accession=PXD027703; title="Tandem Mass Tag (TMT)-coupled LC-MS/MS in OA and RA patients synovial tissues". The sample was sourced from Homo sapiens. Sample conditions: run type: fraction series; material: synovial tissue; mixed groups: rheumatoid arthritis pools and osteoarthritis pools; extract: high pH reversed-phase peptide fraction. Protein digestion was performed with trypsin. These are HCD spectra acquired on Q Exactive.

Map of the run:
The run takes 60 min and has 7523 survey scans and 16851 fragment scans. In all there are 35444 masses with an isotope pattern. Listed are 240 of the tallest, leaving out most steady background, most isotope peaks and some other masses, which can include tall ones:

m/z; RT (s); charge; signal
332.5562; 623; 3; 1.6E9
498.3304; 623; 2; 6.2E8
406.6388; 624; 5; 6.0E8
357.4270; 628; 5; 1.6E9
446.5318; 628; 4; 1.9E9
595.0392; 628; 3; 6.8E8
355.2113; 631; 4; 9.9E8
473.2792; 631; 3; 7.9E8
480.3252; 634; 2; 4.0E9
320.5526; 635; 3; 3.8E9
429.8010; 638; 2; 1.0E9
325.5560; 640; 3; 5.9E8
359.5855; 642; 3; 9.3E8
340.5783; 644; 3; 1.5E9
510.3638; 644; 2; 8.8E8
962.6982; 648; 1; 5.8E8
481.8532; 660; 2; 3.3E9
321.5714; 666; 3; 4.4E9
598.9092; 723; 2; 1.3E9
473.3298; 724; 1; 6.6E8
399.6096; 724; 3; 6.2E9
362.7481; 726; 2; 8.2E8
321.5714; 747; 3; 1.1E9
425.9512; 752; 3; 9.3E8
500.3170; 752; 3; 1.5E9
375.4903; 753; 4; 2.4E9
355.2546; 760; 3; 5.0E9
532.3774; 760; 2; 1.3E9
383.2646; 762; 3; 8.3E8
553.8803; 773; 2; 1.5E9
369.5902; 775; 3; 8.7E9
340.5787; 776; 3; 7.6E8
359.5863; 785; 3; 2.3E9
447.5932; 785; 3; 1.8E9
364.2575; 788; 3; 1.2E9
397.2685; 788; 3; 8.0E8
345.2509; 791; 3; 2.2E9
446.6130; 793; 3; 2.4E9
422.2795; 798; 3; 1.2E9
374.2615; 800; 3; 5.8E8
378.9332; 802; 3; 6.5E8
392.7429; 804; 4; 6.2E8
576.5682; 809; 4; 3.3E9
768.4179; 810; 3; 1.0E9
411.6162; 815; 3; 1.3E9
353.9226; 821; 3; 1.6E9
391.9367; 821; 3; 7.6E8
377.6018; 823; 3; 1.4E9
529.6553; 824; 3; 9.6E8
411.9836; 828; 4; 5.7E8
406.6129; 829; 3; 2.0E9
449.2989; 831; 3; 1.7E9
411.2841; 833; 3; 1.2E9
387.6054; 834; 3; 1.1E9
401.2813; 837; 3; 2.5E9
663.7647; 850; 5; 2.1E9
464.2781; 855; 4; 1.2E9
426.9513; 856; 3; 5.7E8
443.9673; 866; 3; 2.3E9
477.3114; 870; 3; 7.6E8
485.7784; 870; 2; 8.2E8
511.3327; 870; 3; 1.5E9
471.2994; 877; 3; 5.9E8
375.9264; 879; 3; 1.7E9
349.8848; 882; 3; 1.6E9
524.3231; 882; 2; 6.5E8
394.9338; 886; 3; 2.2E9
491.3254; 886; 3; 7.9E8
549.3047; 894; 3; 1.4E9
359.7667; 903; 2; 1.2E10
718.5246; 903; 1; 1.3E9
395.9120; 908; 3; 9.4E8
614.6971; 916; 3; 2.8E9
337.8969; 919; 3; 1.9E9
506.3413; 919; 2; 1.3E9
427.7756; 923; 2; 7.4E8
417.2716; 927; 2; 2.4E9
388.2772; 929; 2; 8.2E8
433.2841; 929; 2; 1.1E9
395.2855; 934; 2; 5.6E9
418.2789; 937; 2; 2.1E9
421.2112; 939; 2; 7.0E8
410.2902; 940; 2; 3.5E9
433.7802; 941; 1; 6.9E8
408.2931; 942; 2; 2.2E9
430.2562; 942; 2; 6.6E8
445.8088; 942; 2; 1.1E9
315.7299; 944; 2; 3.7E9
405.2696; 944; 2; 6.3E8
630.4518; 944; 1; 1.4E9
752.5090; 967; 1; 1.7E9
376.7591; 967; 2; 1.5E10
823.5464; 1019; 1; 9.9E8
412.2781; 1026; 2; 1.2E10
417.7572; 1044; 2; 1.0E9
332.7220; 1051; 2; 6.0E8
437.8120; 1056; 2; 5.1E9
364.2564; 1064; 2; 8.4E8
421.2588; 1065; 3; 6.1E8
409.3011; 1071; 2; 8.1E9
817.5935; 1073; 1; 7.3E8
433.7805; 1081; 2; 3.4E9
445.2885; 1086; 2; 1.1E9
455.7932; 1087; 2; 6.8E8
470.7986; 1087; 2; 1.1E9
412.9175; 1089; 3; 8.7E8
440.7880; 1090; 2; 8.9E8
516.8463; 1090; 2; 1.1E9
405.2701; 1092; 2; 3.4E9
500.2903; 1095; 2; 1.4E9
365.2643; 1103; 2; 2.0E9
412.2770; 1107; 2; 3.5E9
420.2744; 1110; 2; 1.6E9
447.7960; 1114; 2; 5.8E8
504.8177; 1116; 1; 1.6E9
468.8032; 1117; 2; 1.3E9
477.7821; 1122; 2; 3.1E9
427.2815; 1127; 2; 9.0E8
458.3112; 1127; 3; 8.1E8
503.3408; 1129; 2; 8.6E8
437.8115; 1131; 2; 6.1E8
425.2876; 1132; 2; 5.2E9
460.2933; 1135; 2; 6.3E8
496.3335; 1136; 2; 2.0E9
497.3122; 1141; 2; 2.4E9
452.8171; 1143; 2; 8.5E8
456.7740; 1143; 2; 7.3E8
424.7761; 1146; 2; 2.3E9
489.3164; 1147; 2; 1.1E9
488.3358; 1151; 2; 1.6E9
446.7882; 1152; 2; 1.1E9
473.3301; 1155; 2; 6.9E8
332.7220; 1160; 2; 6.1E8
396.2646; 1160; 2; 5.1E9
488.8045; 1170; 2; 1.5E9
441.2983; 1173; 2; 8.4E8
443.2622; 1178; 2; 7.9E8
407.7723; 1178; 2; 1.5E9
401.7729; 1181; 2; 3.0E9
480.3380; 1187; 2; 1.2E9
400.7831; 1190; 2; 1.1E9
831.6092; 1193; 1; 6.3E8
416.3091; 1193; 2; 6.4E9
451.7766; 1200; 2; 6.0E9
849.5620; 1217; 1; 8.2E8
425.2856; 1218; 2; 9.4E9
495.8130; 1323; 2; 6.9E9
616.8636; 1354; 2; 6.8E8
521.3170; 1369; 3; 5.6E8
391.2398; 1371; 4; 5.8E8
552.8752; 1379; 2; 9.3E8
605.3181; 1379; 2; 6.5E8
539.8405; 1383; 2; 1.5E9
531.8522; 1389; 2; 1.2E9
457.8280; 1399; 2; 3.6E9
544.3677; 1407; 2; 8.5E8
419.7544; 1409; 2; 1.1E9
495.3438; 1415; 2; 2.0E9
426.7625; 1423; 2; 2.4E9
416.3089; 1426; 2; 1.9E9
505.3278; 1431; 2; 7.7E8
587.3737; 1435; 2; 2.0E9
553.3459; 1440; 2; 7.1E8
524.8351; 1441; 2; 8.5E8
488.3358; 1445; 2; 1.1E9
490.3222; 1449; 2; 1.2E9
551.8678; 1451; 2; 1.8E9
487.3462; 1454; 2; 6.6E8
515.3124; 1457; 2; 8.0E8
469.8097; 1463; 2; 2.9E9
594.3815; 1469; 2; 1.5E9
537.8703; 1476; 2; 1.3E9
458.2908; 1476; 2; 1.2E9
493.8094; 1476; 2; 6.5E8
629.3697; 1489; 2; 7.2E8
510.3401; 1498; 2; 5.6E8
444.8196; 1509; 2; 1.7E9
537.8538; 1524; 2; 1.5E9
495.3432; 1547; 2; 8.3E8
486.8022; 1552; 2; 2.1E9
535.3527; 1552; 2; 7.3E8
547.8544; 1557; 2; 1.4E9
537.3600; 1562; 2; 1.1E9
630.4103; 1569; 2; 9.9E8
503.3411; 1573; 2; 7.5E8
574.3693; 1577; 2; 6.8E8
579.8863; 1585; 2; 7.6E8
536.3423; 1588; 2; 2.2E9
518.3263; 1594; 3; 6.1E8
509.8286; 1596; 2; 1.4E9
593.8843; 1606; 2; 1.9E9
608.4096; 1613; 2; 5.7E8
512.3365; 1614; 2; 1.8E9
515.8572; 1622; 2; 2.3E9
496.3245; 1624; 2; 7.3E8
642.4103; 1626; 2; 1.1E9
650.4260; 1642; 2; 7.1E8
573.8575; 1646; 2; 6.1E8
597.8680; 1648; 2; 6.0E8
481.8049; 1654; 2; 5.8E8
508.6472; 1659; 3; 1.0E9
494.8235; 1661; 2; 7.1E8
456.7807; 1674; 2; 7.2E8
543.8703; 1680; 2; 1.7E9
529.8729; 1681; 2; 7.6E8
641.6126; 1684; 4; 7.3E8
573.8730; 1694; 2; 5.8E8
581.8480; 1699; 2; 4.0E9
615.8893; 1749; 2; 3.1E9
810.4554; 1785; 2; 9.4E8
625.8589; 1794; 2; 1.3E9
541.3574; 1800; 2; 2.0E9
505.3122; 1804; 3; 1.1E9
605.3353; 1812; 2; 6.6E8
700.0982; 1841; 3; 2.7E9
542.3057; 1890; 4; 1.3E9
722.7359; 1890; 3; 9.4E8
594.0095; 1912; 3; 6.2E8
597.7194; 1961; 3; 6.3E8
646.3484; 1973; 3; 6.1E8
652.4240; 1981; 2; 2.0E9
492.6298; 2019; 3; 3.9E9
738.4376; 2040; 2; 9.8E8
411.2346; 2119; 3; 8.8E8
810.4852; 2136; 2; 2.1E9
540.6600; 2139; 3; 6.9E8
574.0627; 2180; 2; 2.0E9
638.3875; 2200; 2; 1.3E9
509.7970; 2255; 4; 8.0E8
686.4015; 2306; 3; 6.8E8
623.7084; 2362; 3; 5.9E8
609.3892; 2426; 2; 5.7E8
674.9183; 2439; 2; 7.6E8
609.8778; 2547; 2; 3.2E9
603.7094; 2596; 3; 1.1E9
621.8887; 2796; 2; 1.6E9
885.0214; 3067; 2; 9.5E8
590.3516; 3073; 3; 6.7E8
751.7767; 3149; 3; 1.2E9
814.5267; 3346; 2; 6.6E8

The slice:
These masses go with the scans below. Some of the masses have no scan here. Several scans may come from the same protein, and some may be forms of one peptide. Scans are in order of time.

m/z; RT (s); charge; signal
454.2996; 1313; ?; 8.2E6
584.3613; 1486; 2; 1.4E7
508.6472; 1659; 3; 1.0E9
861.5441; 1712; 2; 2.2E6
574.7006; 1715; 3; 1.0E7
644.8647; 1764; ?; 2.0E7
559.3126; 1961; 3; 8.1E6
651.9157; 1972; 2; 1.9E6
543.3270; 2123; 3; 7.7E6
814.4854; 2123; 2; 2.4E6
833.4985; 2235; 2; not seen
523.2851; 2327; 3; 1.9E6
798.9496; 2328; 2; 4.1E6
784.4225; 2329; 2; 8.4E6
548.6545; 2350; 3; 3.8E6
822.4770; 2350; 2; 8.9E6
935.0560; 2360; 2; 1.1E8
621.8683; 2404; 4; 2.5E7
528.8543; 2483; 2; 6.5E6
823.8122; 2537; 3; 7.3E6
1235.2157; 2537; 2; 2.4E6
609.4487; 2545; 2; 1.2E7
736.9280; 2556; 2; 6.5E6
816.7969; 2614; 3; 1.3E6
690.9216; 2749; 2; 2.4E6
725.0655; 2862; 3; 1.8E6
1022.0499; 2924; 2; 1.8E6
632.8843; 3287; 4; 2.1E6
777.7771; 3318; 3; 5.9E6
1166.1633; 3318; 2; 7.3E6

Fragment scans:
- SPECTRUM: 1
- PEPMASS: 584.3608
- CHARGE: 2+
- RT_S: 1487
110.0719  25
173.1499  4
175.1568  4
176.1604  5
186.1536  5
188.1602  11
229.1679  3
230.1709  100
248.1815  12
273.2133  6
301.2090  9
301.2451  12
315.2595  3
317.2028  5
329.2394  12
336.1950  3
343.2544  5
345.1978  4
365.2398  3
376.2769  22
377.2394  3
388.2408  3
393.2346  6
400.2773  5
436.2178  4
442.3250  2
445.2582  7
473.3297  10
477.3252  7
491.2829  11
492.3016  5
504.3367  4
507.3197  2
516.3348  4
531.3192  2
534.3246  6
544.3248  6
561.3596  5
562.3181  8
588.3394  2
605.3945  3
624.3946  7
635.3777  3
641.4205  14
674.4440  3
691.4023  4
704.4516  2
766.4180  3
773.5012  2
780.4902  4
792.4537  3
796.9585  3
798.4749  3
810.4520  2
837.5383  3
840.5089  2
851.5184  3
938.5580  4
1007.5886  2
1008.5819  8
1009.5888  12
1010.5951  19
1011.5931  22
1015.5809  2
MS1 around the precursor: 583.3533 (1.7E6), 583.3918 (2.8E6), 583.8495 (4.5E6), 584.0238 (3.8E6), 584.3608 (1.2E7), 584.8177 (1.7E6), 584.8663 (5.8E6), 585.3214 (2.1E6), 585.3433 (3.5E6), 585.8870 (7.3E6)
Putative peptide: [TMT6plex]-SAGVFTK[TMT6plex]
Certainty: medium
Labelled peaks:
| m/z | ion |
|---|---|
| 230.1709 | whole tag |
| 317.2028 | b1 |
| 376.2769 | y1 |
| 388.2408 | b2 |
| 445.2582 | b3 |
| 477.3252 | y2 |
| 516.3348 | a4 |
| 544.3248 | b4 |
| 624.3946 | y3 |
| 691.4023 | b5 |
| 780.4902 | y5 |
| 792.4537 | b6 |
| 851.5184 | y6 |

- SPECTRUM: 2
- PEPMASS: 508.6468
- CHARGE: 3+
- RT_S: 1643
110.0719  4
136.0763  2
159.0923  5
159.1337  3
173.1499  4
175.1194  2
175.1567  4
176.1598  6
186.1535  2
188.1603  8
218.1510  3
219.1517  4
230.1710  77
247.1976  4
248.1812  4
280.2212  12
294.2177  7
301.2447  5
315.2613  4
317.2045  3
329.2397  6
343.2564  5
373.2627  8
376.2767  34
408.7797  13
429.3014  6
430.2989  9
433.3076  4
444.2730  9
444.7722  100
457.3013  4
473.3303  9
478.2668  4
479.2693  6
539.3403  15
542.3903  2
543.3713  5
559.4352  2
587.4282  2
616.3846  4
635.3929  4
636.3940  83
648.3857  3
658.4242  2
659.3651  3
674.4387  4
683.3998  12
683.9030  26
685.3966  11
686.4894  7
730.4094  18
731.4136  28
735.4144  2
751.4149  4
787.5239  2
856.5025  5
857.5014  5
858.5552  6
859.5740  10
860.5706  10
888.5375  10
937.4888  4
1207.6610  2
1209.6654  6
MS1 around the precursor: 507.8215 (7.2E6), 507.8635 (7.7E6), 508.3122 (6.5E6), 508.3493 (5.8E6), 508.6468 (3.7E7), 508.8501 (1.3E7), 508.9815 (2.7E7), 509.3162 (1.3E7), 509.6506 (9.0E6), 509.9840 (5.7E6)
Putative peptide: [TMT6plex]-VVEFLAM[Oxidation]LK[TMT6plex]
Certainty: very low
Labelled peaks:
| m/z | ion |
|---|---|
| 230.1710 | whole tag |
| 301.2447 | a1 |
| 329.2397 | b1 |
| 376.2767 | y1 |
| 539.3403 | b3-H2O |
| 636.3940 | y3 |
| 888.5375 | b6 |

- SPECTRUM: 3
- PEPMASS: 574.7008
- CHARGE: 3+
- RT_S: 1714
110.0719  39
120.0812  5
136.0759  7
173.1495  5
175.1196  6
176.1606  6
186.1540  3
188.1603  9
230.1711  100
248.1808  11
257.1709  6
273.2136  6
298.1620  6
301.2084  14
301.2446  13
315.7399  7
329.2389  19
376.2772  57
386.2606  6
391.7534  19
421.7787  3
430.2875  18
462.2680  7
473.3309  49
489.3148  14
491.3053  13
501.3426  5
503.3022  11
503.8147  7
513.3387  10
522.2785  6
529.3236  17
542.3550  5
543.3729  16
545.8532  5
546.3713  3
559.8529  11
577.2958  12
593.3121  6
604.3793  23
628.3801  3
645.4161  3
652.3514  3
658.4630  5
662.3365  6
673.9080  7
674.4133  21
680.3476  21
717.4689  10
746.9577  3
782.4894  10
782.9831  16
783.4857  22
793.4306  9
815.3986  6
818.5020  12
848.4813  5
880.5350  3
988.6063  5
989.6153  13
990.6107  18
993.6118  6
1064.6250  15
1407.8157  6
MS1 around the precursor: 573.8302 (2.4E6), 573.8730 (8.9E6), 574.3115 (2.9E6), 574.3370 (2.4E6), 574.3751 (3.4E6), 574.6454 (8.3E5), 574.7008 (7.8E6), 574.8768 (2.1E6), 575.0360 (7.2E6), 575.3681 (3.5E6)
Putative peptide: [TMT6plex]-AK[TMT6plex]PSYLIDK[TMT6plex]
Certainty: high
Labelled peaks:
| m/z | ion |
|---|---|
| 136.0759 | imm Y |
| 230.1711 | whole tag |
| 273.2136 | a1 |
| 301.2084 | b1 |
| 376.2772 | y1 |
| 421.7787 | b4^2 |
| 491.3053 | y2 |
| 503.3022 | b5^2 |
| 559.8529 | b6^2 |
| 604.3793 | y3 |
| 658.4630 | b2 |
| 673.9080 | b8^2 |
| 717.4689 | y4 |
| 880.5350 | y5 |
| 988.6063 | b5-NH3 |
| 1064.6250 | y7 |

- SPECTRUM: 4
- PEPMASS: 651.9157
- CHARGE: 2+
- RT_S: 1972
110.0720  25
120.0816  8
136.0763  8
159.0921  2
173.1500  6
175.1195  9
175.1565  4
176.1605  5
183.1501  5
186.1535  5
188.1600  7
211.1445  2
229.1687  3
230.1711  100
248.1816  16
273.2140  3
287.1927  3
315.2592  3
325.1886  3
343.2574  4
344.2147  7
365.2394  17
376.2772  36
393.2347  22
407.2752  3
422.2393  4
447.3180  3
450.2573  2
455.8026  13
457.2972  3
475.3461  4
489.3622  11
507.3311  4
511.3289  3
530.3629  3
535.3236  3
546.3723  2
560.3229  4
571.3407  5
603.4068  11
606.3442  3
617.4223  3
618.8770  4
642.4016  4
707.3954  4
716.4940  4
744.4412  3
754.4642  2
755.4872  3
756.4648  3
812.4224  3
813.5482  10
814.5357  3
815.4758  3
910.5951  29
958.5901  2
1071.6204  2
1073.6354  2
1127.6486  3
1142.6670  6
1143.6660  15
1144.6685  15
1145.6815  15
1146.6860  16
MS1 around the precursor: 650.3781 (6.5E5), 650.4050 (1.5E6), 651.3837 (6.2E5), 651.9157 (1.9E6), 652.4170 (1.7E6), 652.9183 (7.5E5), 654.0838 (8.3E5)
Putative peptide: [TMT6plex]-YPPINLK[TMT6plex]
Certainty: high
Labelled peaks:
| m/z | ion |
|---|---|
| 136.0763 | imm Y |
| 230.1711 | whole tag |
| 325.1886 | int. PIN |
| 365.2394 | a1 |
| 376.2772 | y1 |
| 393.2347 | b1 |
| 407.2752 | y5^2 |
| 422.2393 | int. PPIN |
| 455.8026 | y6^2 |
| 489.3622 | y2 |
| 535.3236 | int. PPINL |
| 603.4068 | y3 |
| 716.4940 | y4 |
| 813.5482 | y5 |
| 910.5951 | y6 |

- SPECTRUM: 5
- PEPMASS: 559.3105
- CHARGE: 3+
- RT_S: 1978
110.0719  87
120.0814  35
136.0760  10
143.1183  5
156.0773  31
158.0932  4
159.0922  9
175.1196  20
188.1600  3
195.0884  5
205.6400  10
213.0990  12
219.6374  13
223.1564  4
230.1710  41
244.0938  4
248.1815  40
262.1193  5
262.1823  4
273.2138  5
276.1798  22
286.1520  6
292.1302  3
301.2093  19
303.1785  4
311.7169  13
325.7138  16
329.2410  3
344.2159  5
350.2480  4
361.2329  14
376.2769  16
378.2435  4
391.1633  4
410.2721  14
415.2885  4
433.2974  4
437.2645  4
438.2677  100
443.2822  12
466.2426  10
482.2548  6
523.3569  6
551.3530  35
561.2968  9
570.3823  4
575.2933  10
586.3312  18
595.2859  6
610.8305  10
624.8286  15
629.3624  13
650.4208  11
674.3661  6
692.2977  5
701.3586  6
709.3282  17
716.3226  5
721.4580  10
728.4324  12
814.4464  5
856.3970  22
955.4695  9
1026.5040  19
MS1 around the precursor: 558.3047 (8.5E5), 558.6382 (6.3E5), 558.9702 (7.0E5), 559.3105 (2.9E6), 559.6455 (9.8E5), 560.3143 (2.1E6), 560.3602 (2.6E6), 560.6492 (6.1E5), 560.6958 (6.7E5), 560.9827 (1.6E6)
Putative peptide: [TMT6plex]-AHLVAVFNEYQR
Certainty: high
Labelled peaks:
| m/z | ion |
|---|---|
| 110.0719 | imm H |
| 120.0814 | imm F |
| 136.0760 | imm Y |
| 158.0932 | y1-NH3 |
| 175.1196 | y1 |
| 219.6374 | b2^2 |
| 230.1710 | whole tag |
| 244.0938 | int. NE |
| 262.1193 | int. FN |
| 273.2138 | a1 |
| 276.1798 | b3^2 |
| 286.1520 | y2-NH3 |
| 292.1302 | int. YQ |
| 301.2093 | b1 |
| 303.1785 | y2 |
| 325.7138 | b4^2 |
| 361.2329 | b5^2 |
| 391.1633 | int. FNE |
| 410.2721 | a2 |
| 438.2677 | b2 |
| 466.2426 | y3 |
| 523.3569 | a3 |
| 551.3530 | b3 |
| 595.2859 | y4 |
| 610.8305 | y10-H2O^2 |
| 650.4208 | b4 |
| 692.2977 | y5-NH3 |
| 709.3282 | y5 |
| 721.4580 | b5 |
| 856.3970 | y6 |
| 955.4695 | y7 |
| 1026.5040 | y8 |

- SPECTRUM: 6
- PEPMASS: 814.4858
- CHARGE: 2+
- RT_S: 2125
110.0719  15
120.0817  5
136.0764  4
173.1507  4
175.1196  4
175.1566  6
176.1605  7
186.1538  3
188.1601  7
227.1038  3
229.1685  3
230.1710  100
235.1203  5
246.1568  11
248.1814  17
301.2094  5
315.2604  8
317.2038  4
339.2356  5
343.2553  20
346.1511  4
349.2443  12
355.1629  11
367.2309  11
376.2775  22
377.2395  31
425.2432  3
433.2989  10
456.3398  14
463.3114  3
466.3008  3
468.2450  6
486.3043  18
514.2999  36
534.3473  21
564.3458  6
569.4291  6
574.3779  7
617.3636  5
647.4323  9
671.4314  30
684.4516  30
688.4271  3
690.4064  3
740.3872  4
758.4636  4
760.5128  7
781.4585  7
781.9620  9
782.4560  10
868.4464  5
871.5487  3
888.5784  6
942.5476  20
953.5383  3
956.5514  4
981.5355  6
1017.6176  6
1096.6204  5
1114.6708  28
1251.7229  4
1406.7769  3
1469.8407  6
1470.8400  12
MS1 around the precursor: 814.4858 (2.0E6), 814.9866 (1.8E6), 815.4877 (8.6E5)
Putative peptide: [TMT6plex]-FHPEQLITGK[TMT6plex]
Certainty: high
Labelled peaks:
| m/z | ion |
|---|---|
| 110.0719 | imm H |
| 120.0817 | imm F |
| 230.1710 | whole tag |
| 349.2443 | a1 |
| 355.1629 | int. PEQ |
| 376.2775 | y1 |
| 377.2395 | b1 |
| 433.2989 | y2 |
| 468.2450 | int. PEQL |
| 486.3043 | a2 |
| 514.2999 | b2 |
| 534.3473 | y3 |
| 617.3636 | y9-H2O^2 |
| 647.4323 | y4 |
| 740.3872 | b4 |
| 760.5128 | y5 |
| 868.4464 | b5 |
| 871.5487 | y6-NH3 |
| 888.5784 | y6 |
| 953.5383 | a6 |
| 981.5355 | b6 |
| 1017.6176 | y7 |
| 1114.6708 | y8 |
| 1251.7229 | y9 |

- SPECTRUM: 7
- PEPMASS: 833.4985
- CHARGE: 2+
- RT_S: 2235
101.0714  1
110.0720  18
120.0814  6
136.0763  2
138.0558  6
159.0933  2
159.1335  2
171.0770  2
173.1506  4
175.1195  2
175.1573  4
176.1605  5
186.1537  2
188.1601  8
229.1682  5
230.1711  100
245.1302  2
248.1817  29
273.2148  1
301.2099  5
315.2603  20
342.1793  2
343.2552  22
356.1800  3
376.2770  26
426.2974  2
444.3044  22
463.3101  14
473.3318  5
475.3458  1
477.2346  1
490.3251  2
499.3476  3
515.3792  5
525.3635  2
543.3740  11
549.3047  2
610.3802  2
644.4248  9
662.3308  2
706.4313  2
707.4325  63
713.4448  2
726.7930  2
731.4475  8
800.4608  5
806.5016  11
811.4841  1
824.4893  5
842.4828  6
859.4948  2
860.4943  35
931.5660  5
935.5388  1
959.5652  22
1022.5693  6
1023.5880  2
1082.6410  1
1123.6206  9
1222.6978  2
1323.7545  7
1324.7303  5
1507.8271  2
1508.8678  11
Putative peptide: [TMT6plex]-ITVTSEVPFSK[TMT6plex]
Certainty: high
Labelled peaks:
| m/z | ion |
|---|---|
| 120.0814 | imm F |
| 230.1711 | whole tag |
| 245.1302 | int. PF |
| 315.2603 | a1 |
| 343.2552 | b1 |
| 376.2770 | y1 |
| 426.2974 | b2-H2O |
| 444.3044 | b2 |
| 463.3101 | y2 |
| 515.3792 | a3 |
| 525.3635 | b3-H2O |
| 543.3740 | b3 |
| 610.3802 | y3 |
| 644.4248 | b4 |
| 707.4325 | y4 |
| 713.4448 | b5-H2O |
| 731.4475 | b5 |
| 806.5016 | y5 |
| 824.4893 | precursor-H2O^2 |
| 842.4828 | b6-H2O |
| 860.4943 | b6 |
| 931.5660 | a7 |
| 935.5388 | y6 |
| 959.5652 | b7 |
| 1022.5693 | y7 |
| 1123.6206 | y8 |
| 1222.6978 | y9 |
| 1323.7545 | y10 |

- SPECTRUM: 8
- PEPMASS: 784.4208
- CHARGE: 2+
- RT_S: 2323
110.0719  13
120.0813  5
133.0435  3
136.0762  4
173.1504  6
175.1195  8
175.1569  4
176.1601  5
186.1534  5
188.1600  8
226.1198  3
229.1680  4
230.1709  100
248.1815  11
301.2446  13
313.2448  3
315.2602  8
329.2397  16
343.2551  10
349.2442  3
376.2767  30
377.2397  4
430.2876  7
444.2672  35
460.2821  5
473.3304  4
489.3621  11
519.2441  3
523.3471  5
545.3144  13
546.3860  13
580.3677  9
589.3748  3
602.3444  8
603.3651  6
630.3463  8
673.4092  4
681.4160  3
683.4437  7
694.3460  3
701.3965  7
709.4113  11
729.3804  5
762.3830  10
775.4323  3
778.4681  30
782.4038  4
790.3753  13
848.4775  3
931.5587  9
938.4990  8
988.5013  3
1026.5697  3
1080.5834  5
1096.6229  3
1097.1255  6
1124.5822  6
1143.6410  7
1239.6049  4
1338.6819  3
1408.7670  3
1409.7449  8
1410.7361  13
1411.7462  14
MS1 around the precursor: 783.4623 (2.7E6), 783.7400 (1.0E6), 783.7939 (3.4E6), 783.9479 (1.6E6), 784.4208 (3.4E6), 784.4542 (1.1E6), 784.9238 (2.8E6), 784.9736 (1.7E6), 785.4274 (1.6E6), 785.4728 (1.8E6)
Putative peptide: [TMT6plex]-VDWC[Carbamidomethyl]PTGFK[TMT6plex]
Certainty: high
Labelled peaks:
| m/z | ion |
|---|---|
| 120.0813 | imm F |
| 133.0435 | imm C(cam) |
| 230.1709 | whole tag |
| 301.2446 | a1 |
| 329.2397 | b1 |
| 376.2767 | y1 |
| 444.2672 | b2 |
| 523.3471 | y2 |
| 580.3677 | y3 |
| 630.3463 | b3 |
| 681.4160 | y4 |
| 762.3830 | a4 |
| 778.4681 | y5 |
| 790.3753 | b4 |
| 938.4990 | y6 |
| 1124.5822 | y7 |
| 1239.6049 | y8 |

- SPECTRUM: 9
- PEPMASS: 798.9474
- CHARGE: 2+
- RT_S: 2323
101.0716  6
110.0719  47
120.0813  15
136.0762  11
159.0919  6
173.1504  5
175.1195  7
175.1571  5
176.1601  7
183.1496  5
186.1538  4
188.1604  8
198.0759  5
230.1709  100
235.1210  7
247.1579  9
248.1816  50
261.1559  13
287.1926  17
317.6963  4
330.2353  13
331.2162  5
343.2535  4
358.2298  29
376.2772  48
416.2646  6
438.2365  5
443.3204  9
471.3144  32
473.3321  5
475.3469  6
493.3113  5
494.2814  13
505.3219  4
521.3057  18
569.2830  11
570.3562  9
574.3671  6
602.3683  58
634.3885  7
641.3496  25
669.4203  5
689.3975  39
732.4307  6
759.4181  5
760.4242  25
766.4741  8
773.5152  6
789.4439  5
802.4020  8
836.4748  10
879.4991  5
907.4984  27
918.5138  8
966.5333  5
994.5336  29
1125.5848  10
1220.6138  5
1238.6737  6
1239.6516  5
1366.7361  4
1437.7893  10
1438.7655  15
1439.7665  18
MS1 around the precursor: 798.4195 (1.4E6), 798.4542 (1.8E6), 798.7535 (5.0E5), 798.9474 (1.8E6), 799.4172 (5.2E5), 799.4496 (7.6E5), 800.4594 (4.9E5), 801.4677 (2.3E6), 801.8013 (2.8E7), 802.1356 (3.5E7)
Putative peptide: [TMT6plex]-GALMSAFSPEK[TMT6plex] as its M+1 isotope
Certainty: high
Labelled peaks:
| m/z | ion |
|---|---|
| 120.0813 | imm F |
| 230.1709 | whole tag |
| 287.1926 | b1 |
| 330.2353 | a2 |
| 358.2298 | b2 |
| 376.2772 | y1 |
| 443.3204 | a3 |
| 471.3144 | b3 |
| 505.3219 | y2 |
| 602.3683 | y3 |
| 689.3975 | b5 |
| 732.4307 | a6 |
| 760.4242 | b6 |
| 789.4439 | precursor-H2O^2 |
| 836.4748 | y5 |
| 879.4991 | a7 |
| 907.4984 | b7 |
| 966.5333 | a8 |
| 994.5336 | b8 |
| 1125.5848 | y8 |
| 1220.6138 | b10 |
| 1238.6737 | y9 |

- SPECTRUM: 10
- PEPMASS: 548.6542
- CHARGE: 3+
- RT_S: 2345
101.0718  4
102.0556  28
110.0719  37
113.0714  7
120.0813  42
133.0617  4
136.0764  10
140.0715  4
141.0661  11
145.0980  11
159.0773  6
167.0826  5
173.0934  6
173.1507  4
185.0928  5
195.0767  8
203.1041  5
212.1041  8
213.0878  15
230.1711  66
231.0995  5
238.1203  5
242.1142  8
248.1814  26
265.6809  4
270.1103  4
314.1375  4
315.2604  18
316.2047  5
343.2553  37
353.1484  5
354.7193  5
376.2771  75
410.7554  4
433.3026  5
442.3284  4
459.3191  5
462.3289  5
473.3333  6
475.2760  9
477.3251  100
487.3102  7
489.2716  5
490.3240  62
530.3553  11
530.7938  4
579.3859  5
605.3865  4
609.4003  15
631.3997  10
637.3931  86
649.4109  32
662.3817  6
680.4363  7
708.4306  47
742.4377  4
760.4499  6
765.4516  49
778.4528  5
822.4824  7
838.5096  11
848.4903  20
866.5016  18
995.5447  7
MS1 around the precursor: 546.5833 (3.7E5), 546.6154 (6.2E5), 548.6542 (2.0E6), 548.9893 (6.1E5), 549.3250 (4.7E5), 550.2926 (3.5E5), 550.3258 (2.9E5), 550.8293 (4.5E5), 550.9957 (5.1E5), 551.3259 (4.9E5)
Putative peptide: [TMT6plex]-IFFAGTETATK[TMT6plex]
Certainty: high
Labelled peaks:
| m/z | ion |
|---|---|
| 102.0556 | imm E |
| 120.0813 | imm F |
| 141.0661 | int. GT-H2O |
| 145.0980 | int. TA-CO |
| 159.0773 | int. GT |
| 173.0934 | int. TA |
| 203.1041 | int. TE-CO |
| 213.0878 | int. TE-H2O |
| 230.1711 | whole tag |
| 231.0995 | int. TE |
| 265.6809 | y3-H2O^2 |
| 315.2604 | a1 |
| 316.2047 | y4-H2O^2 |
| 343.2553 | b1 |
| 376.2771 | y1 |
| 459.3191 | y2-H2O |
| 462.3289 | a2 |
| 477.3251 | y2 |
| 490.3240 | b2 |
| 530.3553 | y3-H2O |
| 609.4003 | a3 |
| 631.3997 | y4-H2O |
| 637.3931 | b3 |
| 649.4109 | y4 |
| 680.4363 | a4 |
| 708.4306 | b4 |
| 760.4499 | y5-H2O |
| 765.4516 | b5 |
| 778.4528 | y5 |
| 822.4824 | precursor^2 |
| 838.5096 | a6 |
| 848.4903 | b6-H2O |
| 866.5016 | b6 |
| 995.5447 | b7 |

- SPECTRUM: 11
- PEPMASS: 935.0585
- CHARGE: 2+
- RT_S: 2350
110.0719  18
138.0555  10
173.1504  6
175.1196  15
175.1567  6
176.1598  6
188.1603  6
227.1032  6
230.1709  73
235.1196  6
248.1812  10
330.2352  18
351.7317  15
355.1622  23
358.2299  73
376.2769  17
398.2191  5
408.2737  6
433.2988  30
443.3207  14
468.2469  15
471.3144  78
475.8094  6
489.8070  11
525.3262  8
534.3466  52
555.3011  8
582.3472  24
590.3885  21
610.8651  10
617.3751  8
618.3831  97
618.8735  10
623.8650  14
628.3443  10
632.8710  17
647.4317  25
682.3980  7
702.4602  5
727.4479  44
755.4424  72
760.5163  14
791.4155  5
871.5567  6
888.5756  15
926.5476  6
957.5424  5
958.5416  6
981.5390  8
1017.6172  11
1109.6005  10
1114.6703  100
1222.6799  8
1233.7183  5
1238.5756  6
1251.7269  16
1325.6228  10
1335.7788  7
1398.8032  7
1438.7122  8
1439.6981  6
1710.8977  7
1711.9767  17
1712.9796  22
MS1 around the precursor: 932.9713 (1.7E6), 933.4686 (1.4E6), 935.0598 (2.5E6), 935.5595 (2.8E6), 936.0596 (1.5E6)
Against scan 6, this peptide measures about 241.15 Da heavier. Shared peaks include scan 6's y2, y3, y4, y5, y6, y7, y8 and y9. Shifted by that mass: scan 6's b1 to 618.3831 (b3 here), b2 to 755.4424 (b4 here), b4 to 981.5390 (b6 here), b5 to 1109.6005 (b7 here), b6 to 1222.6799 (b8 here).
Putative peptide: [TMT6plex]-QLFHPEQLITGK[TMT6plex]
Certainty: low
Lower-ranked matches: [TMT6plex]-QIFHPEQLITGK[TMT6plex] (very low)
Mass alone cannot separate the I and L versions.
Labelled peaks (top candidate):
| m/z | ion |
|---|---|
| 110.0719 | imm H |
| 227.1032 | int. PE |
| 230.1709 | whole tag |
| 235.1196 | int. HP |
| 330.2352 | a1 |
| 355.1622 | int. PEQ |
| 358.2299 | b1 |
| 376.2769 | y1 |
| 398.2191 | int. LFH |
| 433.2988 | y2 |
| 443.3207 | a2 |
| 468.2469 | int. PEQL |
| 471.3144 | b2 |
| 534.3466 | y3 |
| 555.3011 | b7^2 |
| 590.3885 | a3 |
| 618.3831 | b3 |
| 647.4317 | y4 |
| 727.4479 | a4 |
| 755.4424 | b4 |
| 760.5163 | y5 |
| 888.5756 | y6 |
| 926.5476 | precursor-NH3^2 |
| 981.5390 | b6 |
| 1017.6172 | y7 |
| 1109.6005 | b7 |
| 1114.6703 | y8 |
| 1222.6799 | b8 |
| 1233.7183 | y9-H2O |
| 1251.7269 | y9 |
| 1398.8032 | y10 |

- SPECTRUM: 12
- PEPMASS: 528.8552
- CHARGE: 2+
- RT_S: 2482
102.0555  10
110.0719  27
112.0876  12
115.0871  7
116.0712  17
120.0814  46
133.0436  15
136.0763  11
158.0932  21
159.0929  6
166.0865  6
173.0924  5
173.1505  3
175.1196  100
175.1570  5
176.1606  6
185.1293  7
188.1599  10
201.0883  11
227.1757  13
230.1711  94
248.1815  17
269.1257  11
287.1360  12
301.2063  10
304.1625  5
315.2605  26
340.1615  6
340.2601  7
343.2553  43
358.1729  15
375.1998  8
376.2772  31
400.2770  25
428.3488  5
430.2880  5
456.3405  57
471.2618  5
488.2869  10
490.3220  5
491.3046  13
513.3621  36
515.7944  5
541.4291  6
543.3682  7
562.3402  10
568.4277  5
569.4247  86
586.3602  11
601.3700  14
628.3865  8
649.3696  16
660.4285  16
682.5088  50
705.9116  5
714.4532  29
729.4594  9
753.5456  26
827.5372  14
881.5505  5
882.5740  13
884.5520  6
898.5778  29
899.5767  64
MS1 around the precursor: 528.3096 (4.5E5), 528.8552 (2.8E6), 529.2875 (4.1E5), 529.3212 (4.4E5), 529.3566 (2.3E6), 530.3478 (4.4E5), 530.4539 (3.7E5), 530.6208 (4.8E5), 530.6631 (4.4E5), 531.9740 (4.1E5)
Putative peptide: [TMT6plex]-LLLLAER
Certainty: high
Labelled peaks:
| m/z | ion |
|---|---|
| 102.0555 | imm E |
| 112.0876 | imm R-NH3 |
| 158.0932 | y1-NH3 |
| 173.0924 | int. AE-CO |
| 175.1196 | y1 |
| 185.1293 | int. LA |
| 201.0883 | int. AE |
| 227.1757 | int. LL |
| 230.1711 | whole tag |
| 287.1360 | y2-NH3 |
| 304.1625 | y2 |
| 315.2605 | a1 |
| 340.2601 | int. LLL |
| 343.2553 | b1 |
| 358.1729 | y3-NH3 |
| 375.1998 | y3 |
| 428.3488 | a2 |
| 456.3405 | b2 |
| 471.2618 | y4-NH3 |
| 488.2869 | y4 |
| 541.4291 | a3 |
| 569.4247 | b3 |
| 601.3700 | y5 |
| 682.5088 | b4 |
| 714.4532 | y6 |
| 753.5456 | b5 |

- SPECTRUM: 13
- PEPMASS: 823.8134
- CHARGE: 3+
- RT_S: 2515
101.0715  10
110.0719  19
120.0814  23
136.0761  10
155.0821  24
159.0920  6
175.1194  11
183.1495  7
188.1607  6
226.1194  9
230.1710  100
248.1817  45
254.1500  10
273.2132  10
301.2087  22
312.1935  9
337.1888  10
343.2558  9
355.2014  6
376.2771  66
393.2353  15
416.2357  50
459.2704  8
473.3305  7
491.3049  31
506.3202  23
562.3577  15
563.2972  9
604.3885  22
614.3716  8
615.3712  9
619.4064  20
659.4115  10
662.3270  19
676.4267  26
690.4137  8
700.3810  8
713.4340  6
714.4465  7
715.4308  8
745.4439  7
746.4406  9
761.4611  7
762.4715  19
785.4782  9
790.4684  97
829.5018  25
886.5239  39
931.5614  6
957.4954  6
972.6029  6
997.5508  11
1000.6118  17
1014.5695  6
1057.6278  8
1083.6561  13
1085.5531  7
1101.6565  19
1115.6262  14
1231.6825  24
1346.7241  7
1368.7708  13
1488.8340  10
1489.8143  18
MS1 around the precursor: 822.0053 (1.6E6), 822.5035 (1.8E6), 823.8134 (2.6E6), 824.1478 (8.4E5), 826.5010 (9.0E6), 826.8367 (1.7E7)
Putative peptide: [TMT6plex]-YILGNPLTPGVTQGPQIDK[TMT6plex]
Certainty: high
Labelled peaks:
| m/z | ion |
|---|---|
| 101.0715 | imm Q |
| 136.0761 | imm Y |
| 155.0821 | int. PG |
| 226.1194 | int. PQ |
| 230.1710 | whole tag |
| 254.1500 | int. PGV |
| 312.1935 | int. PLT |
| 355.2014 | int. TPGV |
| 376.2771 | y1 |
| 393.2353 | b1 |
| 491.3049 | y2 |
| 506.3202 | b2 |
| 604.3885 | y3 |
| 619.4064 | b3 |
| 676.4267 | b4 |
| 762.4715 | a5 |
| 790.4684 | b5 |
| 829.5018 | y5 |
| 886.5239 | y6 |
| 997.5508 | y7-NH3 |
| 1000.6118 | b7 |
| 1101.6565 | b8 |
| 1115.6262 | y8 |
| 1368.7708 | y11 |

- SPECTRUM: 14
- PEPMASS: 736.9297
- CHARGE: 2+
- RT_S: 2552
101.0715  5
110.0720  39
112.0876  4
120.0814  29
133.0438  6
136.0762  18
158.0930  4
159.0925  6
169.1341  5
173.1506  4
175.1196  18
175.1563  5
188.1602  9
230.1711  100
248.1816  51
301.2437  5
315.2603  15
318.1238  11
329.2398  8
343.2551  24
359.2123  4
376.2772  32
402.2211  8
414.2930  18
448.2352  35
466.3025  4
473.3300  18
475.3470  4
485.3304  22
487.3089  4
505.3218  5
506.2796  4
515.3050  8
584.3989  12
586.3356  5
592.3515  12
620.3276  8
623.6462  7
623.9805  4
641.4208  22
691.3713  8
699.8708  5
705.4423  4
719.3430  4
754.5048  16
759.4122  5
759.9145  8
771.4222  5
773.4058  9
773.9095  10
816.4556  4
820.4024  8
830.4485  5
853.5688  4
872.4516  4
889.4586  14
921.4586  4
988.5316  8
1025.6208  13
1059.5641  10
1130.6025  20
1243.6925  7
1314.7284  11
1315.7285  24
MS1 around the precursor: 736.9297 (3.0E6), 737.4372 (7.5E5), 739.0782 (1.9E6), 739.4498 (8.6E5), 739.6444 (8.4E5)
Putative peptide: [TMT6plex]-LAAVGLVGDLC[Carbamidomethyl]R
Certainty: high
Labelled peaks:
| m/z | ion |
|---|---|
| 112.0876 | imm R-NH3 |
| 133.0438 | imm C(cam) |
| 158.0930 | y1-NH3 |
| 175.1196 | y1 |
| 230.1711 | whole tag |
| 315.2603 | a1 |
| 318.1238 | y2-NH3 |
| 343.2551 | b1 |
| 414.2930 | b2 |
| 448.2352 | y3 |
| 485.3304 | b3 |
| 584.3989 | b4 |
| 641.4208 | b5 |
| 754.5048 | b6 |
| 853.5688 | b7 |
| 889.4586 | y8 |
| 988.5316 | y9 |
| 1025.6208 | b9 |
| 1059.5641 | y10 |
| 1130.6025 | y11 |

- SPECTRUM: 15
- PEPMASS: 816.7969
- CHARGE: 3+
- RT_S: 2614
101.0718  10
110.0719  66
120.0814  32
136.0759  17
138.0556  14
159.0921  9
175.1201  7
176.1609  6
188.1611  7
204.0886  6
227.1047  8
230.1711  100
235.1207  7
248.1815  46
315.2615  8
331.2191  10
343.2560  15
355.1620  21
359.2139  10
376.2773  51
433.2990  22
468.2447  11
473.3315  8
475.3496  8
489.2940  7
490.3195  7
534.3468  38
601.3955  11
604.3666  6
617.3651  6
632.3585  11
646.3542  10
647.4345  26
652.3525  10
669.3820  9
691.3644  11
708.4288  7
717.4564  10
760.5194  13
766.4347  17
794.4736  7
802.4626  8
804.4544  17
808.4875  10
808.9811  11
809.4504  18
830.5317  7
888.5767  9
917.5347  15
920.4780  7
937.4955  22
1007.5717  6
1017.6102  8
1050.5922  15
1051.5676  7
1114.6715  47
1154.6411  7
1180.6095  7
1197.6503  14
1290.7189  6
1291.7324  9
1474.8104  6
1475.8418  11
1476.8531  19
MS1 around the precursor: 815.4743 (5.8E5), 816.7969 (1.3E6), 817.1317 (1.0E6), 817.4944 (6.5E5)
Against scan 6, the neutral mass is about 820.41 Da heavier. Shared peaks include that scan's y1, y2, y3, y4, y5, y6, y7 and y8. Shifted by that mass: scan 6's b1 to 1197.6503 (b8 here).
Putative peptide: [TMT6plex]-TGTYR[Deamidated]QLFHPEQLITGK[TMT6plex]
Certainty: fairly high
Labelled peaks:
| m/z | ion |
|---|---|
| 101.0718 | imm Q |
| 110.0719 | imm H |
| 120.0814 | imm F |
| 136.0759 | imm Y |
| 227.1047 | int. PE |
| 230.1711 | whole tag |
| 235.1207 | int. HP |
| 331.2191 | b1 |
| 355.1620 | int. PEQ |
| 376.2773 | y1 |
| 433.2990 | y2 |
| 468.2447 | int. PEQL |
| 489.2940 | b3 |
| 534.3468 | y3 |
| 617.3651 | y9-H2O^2 |
| 647.4345 | y4 |
| 652.3525 | b4 |
| 760.5194 | y5 |
| 888.5767 | y6 |
| 920.4780 | b6-NH3 |
| 937.4955 | b6 |
| 1017.6102 | y7 |
| 1050.5922 | b7 |
| 1114.6715 | y8 |
| 1197.6503 | b8 |

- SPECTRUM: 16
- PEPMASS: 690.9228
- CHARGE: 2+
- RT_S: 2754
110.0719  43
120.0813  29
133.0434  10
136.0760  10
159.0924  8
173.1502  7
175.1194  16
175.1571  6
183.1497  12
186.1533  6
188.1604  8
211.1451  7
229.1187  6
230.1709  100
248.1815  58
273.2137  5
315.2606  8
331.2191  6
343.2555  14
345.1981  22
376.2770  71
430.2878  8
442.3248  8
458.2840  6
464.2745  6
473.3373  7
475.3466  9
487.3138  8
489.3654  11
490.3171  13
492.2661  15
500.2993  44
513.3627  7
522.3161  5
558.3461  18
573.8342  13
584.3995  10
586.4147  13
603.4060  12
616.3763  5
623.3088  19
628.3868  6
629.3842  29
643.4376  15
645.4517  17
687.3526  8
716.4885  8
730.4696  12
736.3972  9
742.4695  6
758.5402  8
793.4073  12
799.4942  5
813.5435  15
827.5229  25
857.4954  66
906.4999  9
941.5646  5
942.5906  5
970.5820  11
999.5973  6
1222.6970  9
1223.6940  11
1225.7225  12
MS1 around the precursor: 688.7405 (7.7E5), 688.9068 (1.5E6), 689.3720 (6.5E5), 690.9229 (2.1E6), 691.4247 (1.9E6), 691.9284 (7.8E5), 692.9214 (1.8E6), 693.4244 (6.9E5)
Putative peptide: [TMT6plex]-DFMIGLVK[TMT6plex]
Certainty: high
Labelled peaks:
| m/z | ion |
|---|---|
| 120.0813 | imm F |
| 230.1709 | whole tag |
| 345.1981 | b1 |
| 376.2770 | y1 |
| 464.2745 | a2 |
| 475.3466 | y2 |
| 492.2661 | b2 |
| 623.3088 | b3 |
| 645.4517 | y4 |
| 736.3972 | b4 |
| 758.5402 | y5 |
| 793.4073 | b5 |
| 906.4999 | b6 |

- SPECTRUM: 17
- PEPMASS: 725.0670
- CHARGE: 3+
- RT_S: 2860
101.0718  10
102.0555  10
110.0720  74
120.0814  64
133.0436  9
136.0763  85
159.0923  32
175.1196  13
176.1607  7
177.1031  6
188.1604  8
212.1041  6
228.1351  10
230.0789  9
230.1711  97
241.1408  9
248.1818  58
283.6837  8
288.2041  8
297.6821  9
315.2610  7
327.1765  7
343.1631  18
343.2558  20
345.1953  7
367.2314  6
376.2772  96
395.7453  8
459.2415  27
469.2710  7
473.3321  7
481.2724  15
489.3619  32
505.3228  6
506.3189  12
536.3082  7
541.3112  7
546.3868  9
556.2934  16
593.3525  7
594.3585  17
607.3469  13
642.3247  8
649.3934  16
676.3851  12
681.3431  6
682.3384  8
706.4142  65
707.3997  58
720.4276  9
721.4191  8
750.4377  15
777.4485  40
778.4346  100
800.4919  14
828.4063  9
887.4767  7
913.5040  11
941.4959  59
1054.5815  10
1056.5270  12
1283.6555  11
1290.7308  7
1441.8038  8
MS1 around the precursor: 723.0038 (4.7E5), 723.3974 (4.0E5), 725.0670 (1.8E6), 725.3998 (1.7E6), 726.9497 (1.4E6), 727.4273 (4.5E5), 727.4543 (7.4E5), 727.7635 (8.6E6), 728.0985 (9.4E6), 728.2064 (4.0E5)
Putative peptide: [TMT6plex]-LYSNAYLNDLAGC[Carbamidomethyl]IK[TMT6plex]
Certainty: high
Labelled peaks:
| m/z | ion |
|---|---|
| 133.0436 | imm C(cam) |
| 136.0763 | imm Y |
| 228.1351 | int. LN |
| 230.0789 | int. ND |
| 230.1711 | whole tag |
| 315.2610 | a1 |
| 343.1631 | int. LND |
| 343.2558 | b1 |
| 345.1953 | y4-NH3^2 |
| 376.2772 | y1 |
| 489.3619 | y2 |
| 506.3189 | b2 |
| 593.3525 | b3 |
| 649.3934 | y3 |
| 706.4142 | y4 |
| 707.3997 | b4 |
| 750.4377 | a5 |
| 777.4485 | y5 |
| 778.4346 | b5 |
| 913.5040 | a6 |
| 941.4959 | b6 |
| 1054.5815 | b7 |
| 1283.6555 | b9 |

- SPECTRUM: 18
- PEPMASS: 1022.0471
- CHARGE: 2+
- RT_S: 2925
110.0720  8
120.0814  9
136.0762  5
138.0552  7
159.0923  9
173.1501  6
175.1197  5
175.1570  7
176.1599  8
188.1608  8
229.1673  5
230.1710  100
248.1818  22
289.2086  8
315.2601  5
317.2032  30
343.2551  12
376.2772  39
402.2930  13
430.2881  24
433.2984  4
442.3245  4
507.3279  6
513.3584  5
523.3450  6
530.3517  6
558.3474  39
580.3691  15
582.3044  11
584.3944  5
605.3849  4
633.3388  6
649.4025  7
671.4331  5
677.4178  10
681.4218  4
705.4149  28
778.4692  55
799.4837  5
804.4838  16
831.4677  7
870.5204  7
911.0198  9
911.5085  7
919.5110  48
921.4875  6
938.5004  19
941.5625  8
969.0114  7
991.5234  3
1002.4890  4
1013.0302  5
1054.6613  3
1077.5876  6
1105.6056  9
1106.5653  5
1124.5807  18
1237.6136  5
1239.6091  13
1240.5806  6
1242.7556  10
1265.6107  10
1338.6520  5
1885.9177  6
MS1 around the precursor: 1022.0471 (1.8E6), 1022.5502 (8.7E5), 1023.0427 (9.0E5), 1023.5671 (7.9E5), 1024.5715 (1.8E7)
Relative to scan 8, the neutral mass is about 475.25 Da heavier. Recurring here: that scan's y1, y2, y3, y4, y5, y6, y7 and y8. Moved by the same mass: scan 8's b1 to 804.4838 (b5 here), b2 to 919.5110 (b6 here).
Putative peptide: [TMT6plex]-SIQFVDWC[Carbamidomethyl]PTGFK[TMT6plex]
Certainty: high
Labelled peaks:
| m/z | ion |
|---|---|
| 120.0814 | imm F |
| 159.0923 | imm W |
| 230.1710 | whole tag |
| 289.2086 | a1 |
| 317.2032 | b1 |
| 376.2772 | y1 |
| 402.2930 | a2 |
| 430.2881 | b2 |
| 523.3450 | y2 |
| 530.3517 | a3 |
| 558.3474 | b3 |
| 580.3691 | y3 |
| 677.4178 | a4 |
| 681.4218 | y4 |
| 705.4149 | b4 |
| 778.4692 | y5 |
| 804.4838 | b5 |
| 919.5110 | b6 |
| 938.5004 | y6 |
| 1106.5653 | y7-H2O |
| 1124.5807 | y7 |
| 1239.6091 | y8 |

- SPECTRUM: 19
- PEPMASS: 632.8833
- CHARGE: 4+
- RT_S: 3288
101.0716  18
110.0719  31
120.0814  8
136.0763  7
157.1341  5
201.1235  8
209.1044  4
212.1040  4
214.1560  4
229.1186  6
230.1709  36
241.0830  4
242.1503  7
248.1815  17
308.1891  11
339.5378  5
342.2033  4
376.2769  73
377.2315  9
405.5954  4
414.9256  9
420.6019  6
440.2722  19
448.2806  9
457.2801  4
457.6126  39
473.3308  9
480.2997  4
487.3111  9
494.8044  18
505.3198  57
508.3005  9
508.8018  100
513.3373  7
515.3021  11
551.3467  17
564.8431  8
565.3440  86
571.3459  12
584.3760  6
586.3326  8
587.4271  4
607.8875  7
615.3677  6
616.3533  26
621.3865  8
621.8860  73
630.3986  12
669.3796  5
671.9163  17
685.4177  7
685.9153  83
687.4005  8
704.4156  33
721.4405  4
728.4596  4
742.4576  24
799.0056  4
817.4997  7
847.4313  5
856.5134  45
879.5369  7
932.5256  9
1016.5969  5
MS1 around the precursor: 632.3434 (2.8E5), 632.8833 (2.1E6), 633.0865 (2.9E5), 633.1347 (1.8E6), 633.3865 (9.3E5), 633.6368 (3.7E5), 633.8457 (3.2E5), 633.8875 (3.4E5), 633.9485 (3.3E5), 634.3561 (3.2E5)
Putative peptide: [TMT6plex]-K[TMT6plex]YEHLLQLLDLAQEK[TMT6plex]
Certainty: high
Labelled peaks:
| m/z | ion |
|---|---|
| 101.0716 | imm Q |
| 110.0719 | imm H |
| 136.0763 | imm Y |
| 201.1235 | int. LD-CO |
| 214.1560 | int. LQ-CO |
| 229.1186 | int. LD |
| 230.1709 | whole tag |
| 242.1503 | int. LQ |
| 308.1891 | y3-H2O^2 |
| 339.5378 | b4^3 |
| 342.2033 | int. LLD |
| 376.2769 | y1 |
| 377.2315 | b5^3 |
| 414.9256 | b6^3 |
| 440.2722 | b3^2 |
| 457.6126 | b7^3 |
| 487.3111 | y2-H2O |
| 505.3198 | y2 |
| 508.8018 | b4^2 |
| 565.3440 | b5^2 |
| 571.3459 | b10^3 |
| 587.4271 | b1 |
| 615.3677 | y3-H2O |
| 616.3533 | y3-NH3 |
| 621.8860 | b6^2 |
| 685.9153 | b7^2 |
| 704.4156 | y4 |
| 742.4576 | b8^2 |
| 799.0056 | b9^2 |
| 817.4997 | y5 |
| 856.5134 | b10^2 |
| 879.5369 | b3 |
| 932.5256 | y6 |
| 1016.5969 | b4 |

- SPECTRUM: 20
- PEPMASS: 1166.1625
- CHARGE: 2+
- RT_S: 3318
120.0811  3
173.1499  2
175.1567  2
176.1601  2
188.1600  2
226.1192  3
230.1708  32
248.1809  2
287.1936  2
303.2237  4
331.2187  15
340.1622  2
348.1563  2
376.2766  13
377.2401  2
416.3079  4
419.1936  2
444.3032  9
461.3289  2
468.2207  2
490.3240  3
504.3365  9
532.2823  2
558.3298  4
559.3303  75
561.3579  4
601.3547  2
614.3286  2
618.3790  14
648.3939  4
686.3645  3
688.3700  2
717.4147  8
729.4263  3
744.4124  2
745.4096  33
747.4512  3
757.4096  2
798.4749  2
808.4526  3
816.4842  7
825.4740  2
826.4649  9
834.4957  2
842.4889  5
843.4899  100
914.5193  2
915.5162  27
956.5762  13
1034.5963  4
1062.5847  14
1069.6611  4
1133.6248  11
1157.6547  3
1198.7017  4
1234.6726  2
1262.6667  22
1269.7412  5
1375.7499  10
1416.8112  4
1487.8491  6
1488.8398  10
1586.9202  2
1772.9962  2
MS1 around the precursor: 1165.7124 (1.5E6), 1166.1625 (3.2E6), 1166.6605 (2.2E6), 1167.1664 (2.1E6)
Putative peptide: [TMT6plex]-TIDWVAFAEIIPQNQK[TMT6plex]
Certainty: high
Labelled peaks:
| m/z | ion |
|---|---|
| 120.0811 | imm F |
| 226.1192 | int. PQ |
| 230.1708 | whole tag |
| 303.2237 | a1 |
| 331.2187 | b1 |
| 340.1622 | int. PQN |
| 348.1563 | int. FAE |
| 376.2766 | y1 |
| 416.3079 | a2 |
| 419.1936 | int. AFAE |
| 444.3032 | b2 |
| 468.2207 | int. PQNQ |
| 504.3365 | y2 |
| 559.3303 | b3 |
| 601.3547 | y3-NH3 |
| 618.3790 | y3 |
| 717.4147 | a4 |
| 745.4096 | b4 |
| 826.4649 | b5-H2O |
| 843.4899 | y5 |
| 915.5162 | b6 |
| 956.5762 | y6 |
| 1034.5963 | a7 |
| 1062.5847 | b7 |
| 1069.6611 | y7 |
| 1133.6248 | b8 |
| 1157.6547 | precursor-NH3^2 |
| 1198.7017 | y8 |
| 1234.6726 | a9 |
| 1262.6667 | b9 |
| 1269.7412 | y9 |
| 1375.7499 | b10 |
| 1416.8112 | y10 |
| 1487.8491 | y11 |
| 1488.8398 | b11 |
| 1586.9202 | y12 |
| 1772.9962 | y13 |

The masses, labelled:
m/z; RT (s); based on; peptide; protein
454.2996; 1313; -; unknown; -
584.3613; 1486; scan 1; [TMT6plex]-SAGVFTK[TMT6plex] (uncertain); ALDH1A1, if the peptide is right
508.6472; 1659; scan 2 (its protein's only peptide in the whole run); [TMT6plex]-VVEFLAM[Oxidation]LK[TMT6plex] (only a guess); MAGEC1, if the peptide is right (rests on one peptide)
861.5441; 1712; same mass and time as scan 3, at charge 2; [TMT6plex]-AK[TMT6plex]PSYLIDK[TMT6plex]; NCKAP1
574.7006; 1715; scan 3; [TMT6plex]-AK[TMT6plex]PSYLIDK[TMT6plex]; NCKAP1
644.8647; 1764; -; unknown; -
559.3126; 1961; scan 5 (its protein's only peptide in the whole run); [TMT6plex]-AHLVAVFNEYQR; ANXA11 (rests on one peptide)
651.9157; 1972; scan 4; [TMT6plex]-YPPINLK[TMT6plex]; COL6A6
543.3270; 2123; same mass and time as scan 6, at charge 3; [TMT6plex]-FHPEQLITGK[TMT6plex]; TUBA1B (or a close relative)
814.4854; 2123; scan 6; [TMT6plex]-FHPEQLITGK[TMT6plex]; TUBA1B (or a close relative)
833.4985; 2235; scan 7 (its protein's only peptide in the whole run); [TMT6plex]-ITVTSEVPFSK[TMT6plex]; RPL22 (rests on one peptide)
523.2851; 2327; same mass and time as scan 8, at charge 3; [TMT6plex]-VDWC[Carbamidomethyl]PTGFK[TMT6plex]; TUBA1B (or a close relative)
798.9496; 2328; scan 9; [TMT6plex]-GALMSAFSPEK[TMT6plex] as its M+1 isotope; TBXAS1
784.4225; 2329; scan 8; [TMT6plex]-VDWC[Carbamidomethyl]PTGFK[TMT6plex]; TUBA1B (or a close relative)
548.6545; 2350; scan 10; [TMT6plex]-IFFAGTETATK[TMT6plex]; MAOA
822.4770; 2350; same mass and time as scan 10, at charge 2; [TMT6plex]-IFFAGTETATK[TMT6plex]; MAOA
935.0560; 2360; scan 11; [TMT6plex]-QLFHPEQLITGK[TMT6plex] (I or L uncertain); TUBA1B (or a close relative)
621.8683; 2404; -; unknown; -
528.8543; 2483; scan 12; [TMT6plex]-LLLLAER; USP24 (or a close relative)
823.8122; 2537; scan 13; [TMT6plex]-YILGNPLTPGVTQGPQIDK[TMT6plex]; ALDH1A1
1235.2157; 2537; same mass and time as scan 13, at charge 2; [TMT6plex]-YILGNPLTPGVTQGPQIDK[TMT6plex]; ALDH1A1
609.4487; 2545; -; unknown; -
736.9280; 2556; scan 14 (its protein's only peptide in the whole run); [TMT6plex]-LAAVGLVGDLC[Carbamidomethyl]R; KPNB1 (rests on one peptide)
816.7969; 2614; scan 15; [TMT6plex]-TGTYR[Deamidated]QLFHPEQLITGK[TMT6plex]; TUBA1B (or a close relative)
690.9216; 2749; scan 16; [TMT6plex]-DFMIGLVK[TMT6plex]; COL6A6
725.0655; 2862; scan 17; [TMT6plex]-LYSNAYLNDLAGC[Carbamidomethyl]IK[TMT6plex]; ALDH1A1
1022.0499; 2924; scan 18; [TMT6plex]-SIQFVDWC[Carbamidomethyl]PTGFK[TMT6plex]; TUBA1B (or a close relative)
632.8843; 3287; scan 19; [TMT6plex]-K[TMT6plex]YEHLLQLLDLAQEK[TMT6plex]; PPL
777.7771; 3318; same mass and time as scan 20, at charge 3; [TMT6plex]-TIDWVAFAEIIPQNQK[TMT6plex]; ATP5PD
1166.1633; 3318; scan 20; [TMT6plex]-TIDWVAFAEIIPQNQK[TMT6plex]; ATP5PD

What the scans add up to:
- Scans 4 and 16: 2 peptides of Collagen alpha-6(VI) chain (COL6A6, A6NMZ7). These scans cover residues 830-837 and 2173-2179 of its 2263 residues.
- Scans 6, 8, 11, 15 and 18: 5 peptides of Tubulin alpha-1B chain (TUBA1B, P68363). These scans cover residues 80-96 and 340-352 of its 451 residues. Each could also come from a close relative.
- Scans 13 and 17: 2 peptides of Aldehyde dehydrogenase 1A1 (ALDH1A1, P00352). These scans cover residues 114-128 and 330-348 of its 501 residues. Scan 1 may belong here too.